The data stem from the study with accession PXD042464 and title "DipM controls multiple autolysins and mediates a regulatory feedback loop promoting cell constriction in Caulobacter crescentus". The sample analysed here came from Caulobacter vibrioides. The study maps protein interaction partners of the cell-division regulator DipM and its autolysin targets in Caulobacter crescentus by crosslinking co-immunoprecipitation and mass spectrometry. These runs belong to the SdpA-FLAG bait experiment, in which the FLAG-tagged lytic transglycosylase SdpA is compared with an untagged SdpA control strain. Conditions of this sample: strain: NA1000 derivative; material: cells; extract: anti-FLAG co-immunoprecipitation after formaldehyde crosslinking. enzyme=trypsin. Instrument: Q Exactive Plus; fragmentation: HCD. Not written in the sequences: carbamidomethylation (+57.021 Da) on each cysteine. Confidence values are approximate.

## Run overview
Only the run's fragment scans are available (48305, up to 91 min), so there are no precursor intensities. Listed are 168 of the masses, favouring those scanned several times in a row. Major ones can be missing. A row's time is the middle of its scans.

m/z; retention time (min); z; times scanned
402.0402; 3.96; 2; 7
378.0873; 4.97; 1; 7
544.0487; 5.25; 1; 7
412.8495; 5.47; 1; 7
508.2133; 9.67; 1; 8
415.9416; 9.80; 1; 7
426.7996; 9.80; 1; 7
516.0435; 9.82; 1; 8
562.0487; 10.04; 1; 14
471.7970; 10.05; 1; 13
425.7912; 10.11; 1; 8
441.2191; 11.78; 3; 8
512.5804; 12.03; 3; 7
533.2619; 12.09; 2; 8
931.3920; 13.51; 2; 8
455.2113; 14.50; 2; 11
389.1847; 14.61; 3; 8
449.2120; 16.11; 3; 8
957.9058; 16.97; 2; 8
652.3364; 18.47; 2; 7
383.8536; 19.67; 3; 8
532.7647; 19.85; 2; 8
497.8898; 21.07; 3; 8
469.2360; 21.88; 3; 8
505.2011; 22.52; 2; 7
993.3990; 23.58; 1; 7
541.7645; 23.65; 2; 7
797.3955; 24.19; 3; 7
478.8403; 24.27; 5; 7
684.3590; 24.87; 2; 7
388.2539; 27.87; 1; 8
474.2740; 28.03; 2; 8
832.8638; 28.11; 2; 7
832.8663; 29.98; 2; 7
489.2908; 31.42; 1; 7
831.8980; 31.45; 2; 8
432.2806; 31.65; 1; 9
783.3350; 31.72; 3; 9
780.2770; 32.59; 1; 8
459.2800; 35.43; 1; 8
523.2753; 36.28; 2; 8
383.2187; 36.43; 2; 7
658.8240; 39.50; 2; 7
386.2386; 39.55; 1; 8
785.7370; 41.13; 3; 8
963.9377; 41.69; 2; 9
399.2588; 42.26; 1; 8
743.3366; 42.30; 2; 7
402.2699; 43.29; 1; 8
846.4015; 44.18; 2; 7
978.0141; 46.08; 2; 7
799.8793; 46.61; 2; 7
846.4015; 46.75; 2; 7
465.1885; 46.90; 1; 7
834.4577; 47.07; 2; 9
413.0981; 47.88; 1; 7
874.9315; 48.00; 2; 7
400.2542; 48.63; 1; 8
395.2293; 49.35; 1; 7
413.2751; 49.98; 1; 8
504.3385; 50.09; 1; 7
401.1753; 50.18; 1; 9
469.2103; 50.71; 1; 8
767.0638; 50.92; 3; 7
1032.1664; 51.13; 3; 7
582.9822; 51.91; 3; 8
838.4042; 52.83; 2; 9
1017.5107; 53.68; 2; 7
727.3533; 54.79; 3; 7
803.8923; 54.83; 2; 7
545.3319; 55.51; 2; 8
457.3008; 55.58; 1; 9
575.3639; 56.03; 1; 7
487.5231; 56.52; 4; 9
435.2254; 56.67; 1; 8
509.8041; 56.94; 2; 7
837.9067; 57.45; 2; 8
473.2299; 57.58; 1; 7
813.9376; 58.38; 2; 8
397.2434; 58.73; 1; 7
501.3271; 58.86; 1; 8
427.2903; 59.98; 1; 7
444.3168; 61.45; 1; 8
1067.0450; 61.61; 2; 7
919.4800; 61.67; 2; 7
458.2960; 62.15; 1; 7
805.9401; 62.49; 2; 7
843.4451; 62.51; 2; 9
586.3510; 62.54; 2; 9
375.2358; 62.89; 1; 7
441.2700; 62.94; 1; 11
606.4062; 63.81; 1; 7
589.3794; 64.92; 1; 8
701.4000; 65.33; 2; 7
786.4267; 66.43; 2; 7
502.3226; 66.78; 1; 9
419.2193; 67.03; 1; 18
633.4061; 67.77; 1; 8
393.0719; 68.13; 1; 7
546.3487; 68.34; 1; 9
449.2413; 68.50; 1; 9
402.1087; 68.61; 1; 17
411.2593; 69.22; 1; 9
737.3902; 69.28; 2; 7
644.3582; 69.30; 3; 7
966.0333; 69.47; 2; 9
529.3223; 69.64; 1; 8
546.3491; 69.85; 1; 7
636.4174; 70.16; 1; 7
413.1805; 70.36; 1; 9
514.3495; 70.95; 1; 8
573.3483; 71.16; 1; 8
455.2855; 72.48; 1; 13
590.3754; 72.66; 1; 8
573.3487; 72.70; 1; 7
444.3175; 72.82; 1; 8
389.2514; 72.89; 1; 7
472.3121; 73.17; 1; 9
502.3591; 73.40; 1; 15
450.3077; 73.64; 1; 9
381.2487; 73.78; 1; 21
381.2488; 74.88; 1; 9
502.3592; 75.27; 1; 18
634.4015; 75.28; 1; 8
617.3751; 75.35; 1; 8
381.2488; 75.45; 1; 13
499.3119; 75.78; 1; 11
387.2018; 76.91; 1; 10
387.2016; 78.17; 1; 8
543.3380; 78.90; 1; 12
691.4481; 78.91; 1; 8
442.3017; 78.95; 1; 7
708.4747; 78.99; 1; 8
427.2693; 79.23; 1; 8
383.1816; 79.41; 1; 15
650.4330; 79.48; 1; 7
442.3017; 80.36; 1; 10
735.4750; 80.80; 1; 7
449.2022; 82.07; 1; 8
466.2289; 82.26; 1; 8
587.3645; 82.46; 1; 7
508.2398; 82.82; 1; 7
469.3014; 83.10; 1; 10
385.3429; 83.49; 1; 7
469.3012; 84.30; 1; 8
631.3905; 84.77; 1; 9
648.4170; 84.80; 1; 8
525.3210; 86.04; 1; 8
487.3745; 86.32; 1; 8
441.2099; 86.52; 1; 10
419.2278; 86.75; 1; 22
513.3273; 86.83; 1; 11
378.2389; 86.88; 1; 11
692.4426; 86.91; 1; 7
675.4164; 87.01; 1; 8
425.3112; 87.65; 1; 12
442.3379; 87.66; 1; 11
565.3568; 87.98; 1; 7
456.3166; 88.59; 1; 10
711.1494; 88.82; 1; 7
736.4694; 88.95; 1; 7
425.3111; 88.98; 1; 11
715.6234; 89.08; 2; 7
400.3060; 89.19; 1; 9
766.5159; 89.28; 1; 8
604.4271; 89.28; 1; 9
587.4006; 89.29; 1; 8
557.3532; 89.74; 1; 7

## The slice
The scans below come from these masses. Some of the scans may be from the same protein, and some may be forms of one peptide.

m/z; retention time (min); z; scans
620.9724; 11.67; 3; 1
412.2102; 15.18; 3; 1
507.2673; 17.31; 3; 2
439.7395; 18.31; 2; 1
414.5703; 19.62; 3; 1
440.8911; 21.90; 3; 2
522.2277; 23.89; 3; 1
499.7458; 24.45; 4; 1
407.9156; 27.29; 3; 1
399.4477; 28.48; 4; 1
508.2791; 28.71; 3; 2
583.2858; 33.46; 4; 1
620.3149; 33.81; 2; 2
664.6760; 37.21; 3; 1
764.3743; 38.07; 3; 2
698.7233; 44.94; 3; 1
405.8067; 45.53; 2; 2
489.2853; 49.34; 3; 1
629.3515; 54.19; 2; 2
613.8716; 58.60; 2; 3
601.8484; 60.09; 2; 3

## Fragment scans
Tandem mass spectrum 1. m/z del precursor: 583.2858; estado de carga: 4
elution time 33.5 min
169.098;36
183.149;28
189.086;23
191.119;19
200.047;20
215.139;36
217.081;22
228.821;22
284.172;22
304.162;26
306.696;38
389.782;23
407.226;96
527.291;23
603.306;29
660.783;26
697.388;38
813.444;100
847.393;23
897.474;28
ID: LREAGLGAELSEEQFEDTAHK
Posterior probability: 90%
Peak labels:
b_3-H2O^2: 191.12
y_2: 284.17
b_5: 527.29
y_11^2: 660.78
b_7: 697.39
y_7: 847.39
b_9: 897.47

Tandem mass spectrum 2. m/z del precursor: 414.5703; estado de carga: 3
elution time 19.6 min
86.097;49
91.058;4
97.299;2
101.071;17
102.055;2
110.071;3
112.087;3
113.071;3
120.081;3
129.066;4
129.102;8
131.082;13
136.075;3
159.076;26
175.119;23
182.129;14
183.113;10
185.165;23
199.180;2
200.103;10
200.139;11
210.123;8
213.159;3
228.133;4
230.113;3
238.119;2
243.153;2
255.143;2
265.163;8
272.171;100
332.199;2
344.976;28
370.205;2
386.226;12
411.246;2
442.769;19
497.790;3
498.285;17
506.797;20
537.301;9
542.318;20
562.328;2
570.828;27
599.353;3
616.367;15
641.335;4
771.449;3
ID: TGAQLLETPRR
Posterior probability: 99%
Peak labels:
L/I immonium: 86.10
Q immonium: 101.07
E immonium: 102.06
R-NH3 immonium: 112.09
GA internal: 129.07
a_2: 131.08
b_2: 159.08
y_1: 175.12
AQ internal: 200.10
b_3: 230.11
y_4^2: 265.16
y_6^2: 386.23
y_3-NH3: 411.25
y_7^2: 442.77
y_8-H2O^2: 497.79
y_8-NH3^2: 498.29
y_8^2: 506.80
y_9^2: 542.32
y_10^2: 570.83
y_5-NH3: 641.34
y_6: 771.45

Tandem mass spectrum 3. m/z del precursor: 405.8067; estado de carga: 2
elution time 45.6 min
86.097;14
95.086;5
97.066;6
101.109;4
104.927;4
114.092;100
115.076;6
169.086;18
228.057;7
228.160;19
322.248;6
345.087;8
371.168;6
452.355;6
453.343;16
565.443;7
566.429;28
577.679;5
ID: no peptide assigned

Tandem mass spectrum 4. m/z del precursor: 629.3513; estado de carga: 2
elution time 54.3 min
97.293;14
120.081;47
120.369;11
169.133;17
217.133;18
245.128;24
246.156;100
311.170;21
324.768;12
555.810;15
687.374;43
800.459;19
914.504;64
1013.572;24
ID: FPVNINVLDAR
Posterior probability: 99%
Peak labels:
F immonium: 120.08
a_2: 217.13
b_2: 245.13
y_2: 246.16
PVN internal: 311.17
y_10^2: 555.81
y_6: 687.37
y_7: 800.46
y_8: 914.50
y_9: 1013.57

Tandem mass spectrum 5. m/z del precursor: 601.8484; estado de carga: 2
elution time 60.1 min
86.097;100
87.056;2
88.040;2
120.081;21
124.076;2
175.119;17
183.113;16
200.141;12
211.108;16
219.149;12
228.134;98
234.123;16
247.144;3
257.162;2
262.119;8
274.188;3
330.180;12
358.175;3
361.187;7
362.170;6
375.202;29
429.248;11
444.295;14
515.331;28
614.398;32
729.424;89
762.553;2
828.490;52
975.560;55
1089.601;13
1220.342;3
ID: INFVDVAGLVR
Posterior probability: 99%
Peak labels:
L/I immonium: 86.10
N immonium: 87.06
D immonium: 88.04
F immonium: 120.08
y_1: 175.12
a_2: 200.14
b_2-NH3: 211.11
FV-CO internal: 219.15
b_2: 228.13
NF-CO internal: 234.12
FV internal: 247.14
y_2-NH3: 257.16
NF internal: 262.12
y_2: 274.19
b_3-NH3: 358.18
NFV internal: 361.19
FVD internal: 362.17
b_3: 375.20
y_4: 444.30
y_5: 515.33
y_6: 614.40
y_7: 729.42
y_8: 828.49
y_9: 975.56
y_10: 1089.60

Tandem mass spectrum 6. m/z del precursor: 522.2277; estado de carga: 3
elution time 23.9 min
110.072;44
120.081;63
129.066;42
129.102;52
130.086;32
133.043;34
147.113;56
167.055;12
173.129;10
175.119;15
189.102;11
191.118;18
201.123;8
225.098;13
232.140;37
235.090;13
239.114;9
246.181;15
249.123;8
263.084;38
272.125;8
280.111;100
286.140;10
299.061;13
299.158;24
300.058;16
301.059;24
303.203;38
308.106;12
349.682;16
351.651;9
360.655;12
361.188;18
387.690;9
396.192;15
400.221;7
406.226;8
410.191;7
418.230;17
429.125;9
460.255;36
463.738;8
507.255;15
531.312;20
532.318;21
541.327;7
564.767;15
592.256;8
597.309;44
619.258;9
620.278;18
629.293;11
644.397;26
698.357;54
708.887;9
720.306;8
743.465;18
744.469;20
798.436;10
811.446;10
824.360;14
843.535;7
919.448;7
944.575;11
ID: CFEDSDITHVEGR
Posterior probability: 99%
Peak labels:
H immonium: 110.07
F immonium: 120.08
a_1: 133.04
y_1: 175.12
y_2: 232.14
TH internal: 239.11
a_2: 280.11
VEG internal: 286.14
y_5^2: 299.16
b_2: 308.11
y_6^2: 349.68
y_3: 361.19
y_7^2: 406.23
y_4: 460.26
y_8^2: 463.74
y_9^2: 507.26
y_10^2: 564.77
y_5: 597.31
y_11-H2O^2: 620.28
y_11^2: 629.29
y_6: 698.36
y_7: 811.45
Likely co-fragmented peptide: GAESHHTVVLIDGVK [z=3] - b_2 129.07, y_1 147.11, y_2 246.18, y_3 303.20, y_4 418.23, y_5 531.31, b_6 619.26, y_6 644.40, b_7 720.31, y_7 743.47

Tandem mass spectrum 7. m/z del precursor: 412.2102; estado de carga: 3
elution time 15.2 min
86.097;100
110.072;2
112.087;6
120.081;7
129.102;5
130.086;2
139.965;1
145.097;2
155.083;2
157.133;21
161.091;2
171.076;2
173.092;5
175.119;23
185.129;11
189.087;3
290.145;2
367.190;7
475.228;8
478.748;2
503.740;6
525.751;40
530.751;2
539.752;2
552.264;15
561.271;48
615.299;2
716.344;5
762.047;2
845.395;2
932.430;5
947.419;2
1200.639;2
ID: IATSETWRDR
Posterior probability: 99%
Peak labels:
L/I immonium: 86.10
R-NH3 immonium: 112.09
AT-CO internal: 145.10
AT-H2O internal: 155.08
a_2: 157.13
TS-CO internal: 161.09
TS-H2O internal: 171.08
AT internal: 173.09
y_1: 175.12
b_2: 185.13
TS internal: 189.09
y_2: 290.15
y_5^2: 367.19
y_7^2: 475.23
y_8^2: 525.75
b_9^2: 530.75
y_9-H2O^2: 552.26
y_9^2: 561.27
y_4-NH3: 615.30
y_5-NH3: 716.34
y_6-NH3: 845.40
y_7-NH3: 932.43

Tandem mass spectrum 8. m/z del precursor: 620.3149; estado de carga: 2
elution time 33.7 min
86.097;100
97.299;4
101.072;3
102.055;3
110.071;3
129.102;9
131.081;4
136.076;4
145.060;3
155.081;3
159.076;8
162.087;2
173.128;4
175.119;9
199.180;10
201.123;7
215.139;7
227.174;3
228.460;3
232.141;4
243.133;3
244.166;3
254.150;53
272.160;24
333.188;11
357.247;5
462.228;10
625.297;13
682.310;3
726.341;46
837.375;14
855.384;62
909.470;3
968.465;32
ID: ASLLETYETGR
Posterior probability: 99%
Peak labels:
L/I immonium: 86.10
E immonium: 102.06
a_2: 131.08
Y immonium: 136.08
b_2: 159.08
SL-CO internal: 173.13
y_1: 175.12
LL-CO internal: 199.18
SL internal: 201.12
LE-CO internal: 215.14
LL internal: 227.17
y_2: 232.14
LE internal: 243.13
a_3: 244.17
b_3-H2O: 254.15
b_3: 272.16
y_3: 333.19
y_4: 462.23
y_5: 625.30
y_6: 726.34
y_7-H2O: 837.38
y_7: 855.38
y_8: 968.47

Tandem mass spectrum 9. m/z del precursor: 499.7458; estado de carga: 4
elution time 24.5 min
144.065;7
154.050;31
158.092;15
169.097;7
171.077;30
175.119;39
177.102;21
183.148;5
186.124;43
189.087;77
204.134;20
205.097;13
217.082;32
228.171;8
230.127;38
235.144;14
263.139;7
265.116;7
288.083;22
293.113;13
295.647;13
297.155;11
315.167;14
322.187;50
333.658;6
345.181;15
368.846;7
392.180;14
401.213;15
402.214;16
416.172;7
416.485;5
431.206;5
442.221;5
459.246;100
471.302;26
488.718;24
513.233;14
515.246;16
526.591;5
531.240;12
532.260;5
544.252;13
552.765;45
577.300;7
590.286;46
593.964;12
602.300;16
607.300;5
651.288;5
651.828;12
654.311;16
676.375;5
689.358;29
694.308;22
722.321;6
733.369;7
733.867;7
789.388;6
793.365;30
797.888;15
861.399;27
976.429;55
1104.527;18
ID: SEGKEYVVKDGDVMHFR
Posterior probability: 99%
Peak labels:
y_1-NH3: 158.09
y_1: 175.12
GK internal: 186.12
a_2: 189.09
b_2: 217.08
VK internal: 228.17
y_3^2: 230.13
YV-CO internal: 235.14
YV internal: 263.14
EY-CO internal: 265.12
DGD internal: 288.08
EY internal: 293.11
y_4^2: 295.65
EGK-H2O internal: 297.16
EGK internal: 315.17
y_2: 322.19
y_5^2: 345.18
y_9^3: 368.85
EYV internal: 392.18
MHF internal: 416.17
y_7^2: 431.21
y_3-NH3: 442.22
y_3: 459.25
y_8^2: 488.72
b_5-H2O: 513.23
VMHF internal: 515.25
b_5: 531.24
y_13^3: 532.26
y_9-NH3^2: 544.25
y_9^2: 552.77
y_4: 590.29
y_15^3: 593.96
y_10^2: 602.30
y_11^2: 651.83
b_12^2: 654.31
y_5: 689.36
b_6: 694.31
y_12^2: 733.37
y_12^2 isotope: 733.87
b_7: 793.37
y_13^2: 797.89
y_7: 861.40
y_8: 976.43
y_9: 1104.53

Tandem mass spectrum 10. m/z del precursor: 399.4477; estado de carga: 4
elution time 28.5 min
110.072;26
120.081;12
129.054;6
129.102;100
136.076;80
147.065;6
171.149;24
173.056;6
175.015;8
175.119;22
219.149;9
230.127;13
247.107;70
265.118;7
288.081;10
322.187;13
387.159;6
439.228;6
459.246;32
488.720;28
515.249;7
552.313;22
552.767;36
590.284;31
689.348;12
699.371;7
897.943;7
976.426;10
Relative to scan 9, the neutral mass is about 401.19 Da lighter. Shared peaks include that scan's y_2, y_3, y_3^2, y_4, y_5, y_8, y_8^2 and y_9^2.
ID: EYVVKDGDVMHFR
Posterior probability: 99%
Peak labels:
H immonium: 110.07
F immonium: 120.08
Y immonium: 136.08
DG internal: 173.06
y_1: 175.12
y_3^2: 230.13
a_2: 265.12
DGD internal: 288.08
y_2: 322.19
y_3: 459.25
y_8^2: 488.72
y_9^2: 552.77
y_4: 590.28
y_5: 689.35
y_8: 976.43

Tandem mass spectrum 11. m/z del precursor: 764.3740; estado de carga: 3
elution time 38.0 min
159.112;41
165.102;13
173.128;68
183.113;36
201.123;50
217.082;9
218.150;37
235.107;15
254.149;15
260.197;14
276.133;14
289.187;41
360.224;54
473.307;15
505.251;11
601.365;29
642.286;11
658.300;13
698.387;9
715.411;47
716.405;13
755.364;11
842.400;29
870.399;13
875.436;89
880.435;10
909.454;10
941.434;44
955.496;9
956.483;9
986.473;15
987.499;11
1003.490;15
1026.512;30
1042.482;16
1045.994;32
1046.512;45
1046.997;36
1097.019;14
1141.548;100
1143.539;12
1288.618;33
ID: VTASDRPDLADFQCNGALAAAK
Posterior probability: 99%
Peak labels:
a_2: 173.13
b_2-H2O: 183.11
b_2: 201.12
y_2: 218.15
b_3-H2O: 254.15
FQ internal: 276.13
y_3: 289.19
y_4: 360.22
y_5: 473.31
b_10-NH3^2: 505.25
y_7: 601.37
y_8-NH3: 698.39
y_8: 715.41
b_8: 842.40
y_9: 875.44
y_17^2: 909.45
b_9: 955.50
y_10-NH3: 986.47
y_10: 1003.49
b_10: 1026.51
y_20^2: 1045.99
b_11: 1141.55
b_12: 1288.62

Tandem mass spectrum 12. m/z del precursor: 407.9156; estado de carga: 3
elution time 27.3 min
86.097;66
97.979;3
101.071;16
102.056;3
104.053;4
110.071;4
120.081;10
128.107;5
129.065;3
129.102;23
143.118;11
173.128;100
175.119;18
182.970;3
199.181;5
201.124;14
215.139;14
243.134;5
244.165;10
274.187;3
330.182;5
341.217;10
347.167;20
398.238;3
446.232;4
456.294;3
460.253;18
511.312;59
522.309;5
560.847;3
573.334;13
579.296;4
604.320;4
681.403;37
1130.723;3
ID: TVSLRVPAGPPK
Posterior probability: 90%
Peak labels:
L/I immonium: 86.10
AG-CO internal: 101.07
AG internal: 129.07
y_1-H2O: 129.10
a_2: 173.13
b_2: 201.12
y_2: 244.17
y_3: 341.22
y_4: 398.24
VSLR internal: 456.29
y_10^2: 511.31
y_11^2: 560.85

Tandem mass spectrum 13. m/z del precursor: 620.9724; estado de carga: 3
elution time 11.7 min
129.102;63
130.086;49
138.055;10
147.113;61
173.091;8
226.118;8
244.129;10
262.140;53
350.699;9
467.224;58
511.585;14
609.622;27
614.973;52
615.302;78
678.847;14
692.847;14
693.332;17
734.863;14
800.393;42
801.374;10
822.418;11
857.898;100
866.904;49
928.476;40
ID: LTDREIAEGRNETNDK
Posterior probability: 90%
Peak labels:
y_1-H2O: 129.10
y_1-NH3: 130.09
y_1: 147.11
y_2-H2O: 244.13
y_2: 262.14
y_8^2: 467.22
precursor-H2O^3: 614.97
precursor-H2O^3 isotope: 615.30
b_12^2: 692.85
b_13-NH3^2: 734.86
b_14^2: 800.39
b_15^2: 857.90
b_8: 928.48

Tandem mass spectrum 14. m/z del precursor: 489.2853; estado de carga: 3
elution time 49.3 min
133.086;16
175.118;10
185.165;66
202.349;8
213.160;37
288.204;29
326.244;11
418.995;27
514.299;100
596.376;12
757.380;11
ID: VILVGNLGADPEIR
Posterior probability: 99%
Peak labels:
y_1: 175.12
a_2: 185.17
b_2: 213.16
y_2: 288.20
b_3: 326.24
y_4: 514.30
b_6: 596.38
y_7: 757.38

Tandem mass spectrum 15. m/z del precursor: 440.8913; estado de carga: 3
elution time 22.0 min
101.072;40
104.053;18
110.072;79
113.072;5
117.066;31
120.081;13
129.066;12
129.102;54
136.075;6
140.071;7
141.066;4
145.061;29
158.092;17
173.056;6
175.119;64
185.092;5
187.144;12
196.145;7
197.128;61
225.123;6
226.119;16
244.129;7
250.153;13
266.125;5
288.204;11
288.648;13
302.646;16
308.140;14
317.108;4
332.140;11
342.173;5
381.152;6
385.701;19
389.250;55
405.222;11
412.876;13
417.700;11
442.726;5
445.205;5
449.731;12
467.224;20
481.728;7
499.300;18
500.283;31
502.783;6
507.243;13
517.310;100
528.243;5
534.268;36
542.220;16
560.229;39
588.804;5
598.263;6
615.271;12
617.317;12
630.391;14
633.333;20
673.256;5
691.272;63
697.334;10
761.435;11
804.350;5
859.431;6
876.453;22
ID: SGGDKDMIQTLR
Posterior probability: 99%
Peak labels:
Q immonium: 101.07
M immonium: 104.05
a_2: 117.07
b_2: 145.06
y_1-NH3: 158.09
GD internal: 173.06
y_1: 175.12
DK internal: 244.13
y_4-H2O^2: 250.15
y_2: 288.20
b_4: 317.11
y_3: 389.25
b_5: 445.21
y_4-H2O: 499.30
y_4-NH3: 500.28
y_8^2: 502.78
y_4: 517.31
b_6-H2O: 542.22
b_6: 560.23
y_10^2: 588.80
y_11^2: 617.32
y_5: 630.39
b_7-H2O: 673.26
b_7: 691.27
y_6: 761.44
b_8: 804.35
y_7-NH3: 859.43
y_7: 876.45

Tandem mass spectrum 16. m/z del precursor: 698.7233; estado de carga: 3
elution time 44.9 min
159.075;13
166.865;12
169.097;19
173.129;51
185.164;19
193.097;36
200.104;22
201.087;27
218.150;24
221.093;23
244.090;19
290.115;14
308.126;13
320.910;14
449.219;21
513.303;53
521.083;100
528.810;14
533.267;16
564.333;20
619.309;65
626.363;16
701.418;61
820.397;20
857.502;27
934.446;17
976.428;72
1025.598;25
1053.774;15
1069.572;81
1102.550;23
ID: TSRPLAISAGDPAGVGAEIIAK
Posterior probability: 60%
Lower-ranked matches: anything else [40%]
Peak labels:
y_2: 218.15
y_11^2: 513.30
b_6: 626.36
y_7: 701.42
y_9: 857.50
y_11: 1025.60
b_11: 1069.57

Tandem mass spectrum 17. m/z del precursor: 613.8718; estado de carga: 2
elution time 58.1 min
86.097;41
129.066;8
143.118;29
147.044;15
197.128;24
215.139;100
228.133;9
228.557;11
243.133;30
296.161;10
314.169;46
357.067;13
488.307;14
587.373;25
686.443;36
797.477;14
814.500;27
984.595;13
ID: EIAVQVVDILK
Posterior probability: 99%
Peak labels:
L/I immonium: 86.10
a_2: 215.14
VQ internal: 228.13
b_2: 243.13
b_3-H2O: 296.16
b_3: 314.17
y_4: 488.31
y_5: 587.37
y_6: 686.44
y_7-NH3: 797.48
y_7: 814.50
y_9: 984.60

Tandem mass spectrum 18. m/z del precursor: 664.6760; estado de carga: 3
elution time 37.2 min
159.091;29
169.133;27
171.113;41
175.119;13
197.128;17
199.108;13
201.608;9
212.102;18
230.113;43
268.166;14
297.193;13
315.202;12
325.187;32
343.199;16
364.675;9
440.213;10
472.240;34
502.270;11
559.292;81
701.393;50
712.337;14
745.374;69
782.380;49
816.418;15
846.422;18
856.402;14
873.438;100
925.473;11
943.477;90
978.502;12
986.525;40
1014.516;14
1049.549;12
ID: FKANSYAPVAPTWGVNNR
Posterior probability: 99%
Peak labels:
W immonium: 159.09
PV-CO internal: 169.13
VA internal: 171.11
y_1: 175.12
PV internal: 197.13
PT internal: 199.11
APV internal: 268.17
y_6-NH3^2: 364.68
b_8^2: 440.21
y_8^2: 472.24
y_4: 502.27
y_5: 559.29
y_6: 745.37
b_7: 782.38
y_7: 846.42
y_8-H2O: 925.47
y_8: 943.48
b_9: 978.50
y_9: 1014.52
b_10: 1049.55
Likely co-fragmented peptide: GATLIGDGPSALTR [z=2] - b_3 230.11, b_4 343.20, y_7 701.39, y_8 816.42, y_9 873.44, y_10 986.53

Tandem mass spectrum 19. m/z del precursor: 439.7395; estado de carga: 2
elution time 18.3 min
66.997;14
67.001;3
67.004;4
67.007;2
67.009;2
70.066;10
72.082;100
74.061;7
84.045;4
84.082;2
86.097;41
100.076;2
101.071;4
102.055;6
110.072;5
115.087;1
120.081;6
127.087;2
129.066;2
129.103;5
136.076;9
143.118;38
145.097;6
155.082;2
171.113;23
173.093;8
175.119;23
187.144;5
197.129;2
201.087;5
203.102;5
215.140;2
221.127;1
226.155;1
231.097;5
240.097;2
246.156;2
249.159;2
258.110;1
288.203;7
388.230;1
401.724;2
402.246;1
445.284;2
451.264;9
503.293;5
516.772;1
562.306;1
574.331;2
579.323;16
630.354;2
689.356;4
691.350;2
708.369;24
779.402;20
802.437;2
ID: VAEQYLR
Posterior probability: 99%
Peak labels:
V immonium: 72.08
E-H2O immonium: 84.05
L/I immonium: 86.10
Q immonium: 101.07
E immonium: 102.06
Y immonium: 136.08
a_2: 143.12
b_2: 171.11
y_1: 175.12
AE internal: 201.09
EQ-H2O internal: 240.10
EQ internal: 258.11
y_2: 288.20
y_3: 451.26
y_4-NH3: 562.31
y_4: 579.32
y_5-NH3: 691.35
y_5: 708.37
y_6: 779.40
Likely co-fragmented peptide: ATITEIDEAKAR [z=3] - b_2 173.09, y_2 246.16, y_4 445.28, y_5 574.33, y_6 689.36, y_7 802.44

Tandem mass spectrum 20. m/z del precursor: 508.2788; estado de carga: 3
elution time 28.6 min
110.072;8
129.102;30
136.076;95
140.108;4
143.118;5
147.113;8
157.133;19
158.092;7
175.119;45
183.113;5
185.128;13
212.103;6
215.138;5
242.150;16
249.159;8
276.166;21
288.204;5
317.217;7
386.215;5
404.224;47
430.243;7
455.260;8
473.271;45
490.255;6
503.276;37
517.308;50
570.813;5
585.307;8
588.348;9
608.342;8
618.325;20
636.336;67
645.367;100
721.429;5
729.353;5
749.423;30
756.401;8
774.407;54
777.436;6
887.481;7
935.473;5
ID: KGSTVYIEGALQTR
Posterior probability: 99%
Peak labels:
Y immonium: 136.08
AL-CO internal: 157.13
y_1-NH3: 158.09
y_1: 175.12
AL internal: 185.13
LQ internal: 242.15
y_2: 276.17
y_3-H2O: 386.22
y_3: 404.22
b_5-H2O: 455.26
b_5: 473.27
y_4: 517.31
y_5: 588.35
a_6: 608.34
b_6-H2O: 618.33
b_6: 636.34
y_6: 645.37
b_7: 749.42
y_7-H2O: 756.40
y_7: 774.41
y_8: 887.48
b_9: 935.47

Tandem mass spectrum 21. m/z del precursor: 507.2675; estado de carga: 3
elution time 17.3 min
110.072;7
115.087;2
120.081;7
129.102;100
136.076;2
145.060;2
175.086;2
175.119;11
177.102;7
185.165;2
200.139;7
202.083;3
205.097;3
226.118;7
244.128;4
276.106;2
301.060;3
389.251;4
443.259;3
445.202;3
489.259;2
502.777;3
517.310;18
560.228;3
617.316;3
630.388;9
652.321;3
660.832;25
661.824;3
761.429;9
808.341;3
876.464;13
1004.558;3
Against scan 15, this peptide measures about 199.13 Da heavier. Recurring here: that scan's y_1, y_3, y_4, y_5, y_6, y_7, y_8^2 and y_11^2.
ID: AKSGGDKDMIQTLR
Posterior probability: 99%
Peak labels:
y_1: 175.12
b_2: 200.14
SGG internal: 202.08
y_3: 389.25
y_8^2: 502.78
y_4: 517.31
y_11^2: 617.32
y_5: 630.39
y_12-NH3^2: 652.32
y_12^2: 660.83
y_6: 761.43
y_7: 876.46
y_8: 1004.56

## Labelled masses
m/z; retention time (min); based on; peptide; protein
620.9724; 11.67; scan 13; LTDREIAEGRNETNDK; purF
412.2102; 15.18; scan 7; IATSETWRDR; ssb
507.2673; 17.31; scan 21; AKSGGDKDMIQTLR; ychF
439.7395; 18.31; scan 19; VAEQYLR; ssb
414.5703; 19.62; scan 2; TGAQLLETPRR; argS
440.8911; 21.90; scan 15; SGGDKDMIQTLR; ychF
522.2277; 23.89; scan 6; CFEDSDITHVEGR; ychF
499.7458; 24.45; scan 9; SEGKEYVVKDGDVMHFR; ychF
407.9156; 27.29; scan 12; TVSLRVPAGPPK; glnA3
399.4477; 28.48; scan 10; EYVVKDGDVMHFR; ychF
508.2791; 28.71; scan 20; KGSTVYIEGALQTR; ssb
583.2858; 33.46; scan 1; LREAGLGAELSEEQFEDTAHK; argS
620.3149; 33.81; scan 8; ASLLETYETGR; parC
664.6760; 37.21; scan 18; FKANSYAPVAPTWGVNNR; glnA3
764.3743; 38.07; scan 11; VTASDRPDLADFQCNGALAAAK; argS
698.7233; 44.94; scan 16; TSRPLAISAGDPAGVGAEIIAK (uncertain); pdxA, if the peptide is right
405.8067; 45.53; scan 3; unassigned; -
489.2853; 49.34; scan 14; VILVGNLGADPEIR; ssb
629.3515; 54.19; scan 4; FPVNINVLDAR; parC
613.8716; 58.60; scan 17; EIAVQVVDILK; argS
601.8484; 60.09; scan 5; INFVDVAGLVR; ychF

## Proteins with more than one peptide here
- Scans 1, 2, 11 and 17: 4 peptides of Arginine--tRNA ligase (argS, B8H4W0). These scans cover residues 28-49, 57-67, 105-115 and 428-448 of its 600 residues.
- Scans 4 and 8: 2 peptides of DNA topoisomerase 4 subunit A (parC, O54478). These scans cover residues 238-248 and 340-350 of its 759 residues.
- Scans 5, 6, 9, 10, 15 and 21: 6 peptides of Ribosome-binding ATPase YchF (ychF, A0A0H3C709). These scans cover residues 69-79, 107-119, 152-165 and 347-363 of its 366 residues.
- Scans 7, 14, 19 and 20: 4 peptides of Single-stranded DNA-binding protein (ssb, Q9A894). These scans cover residues 8-21, 34-43 and 67-87 of its 167 residues.
- Scans 12 and 18: 2 peptides of Glutamine synthetase (glnA3, A0A0H3CCN7). These scans cover residues 320-349 of its 460 residues.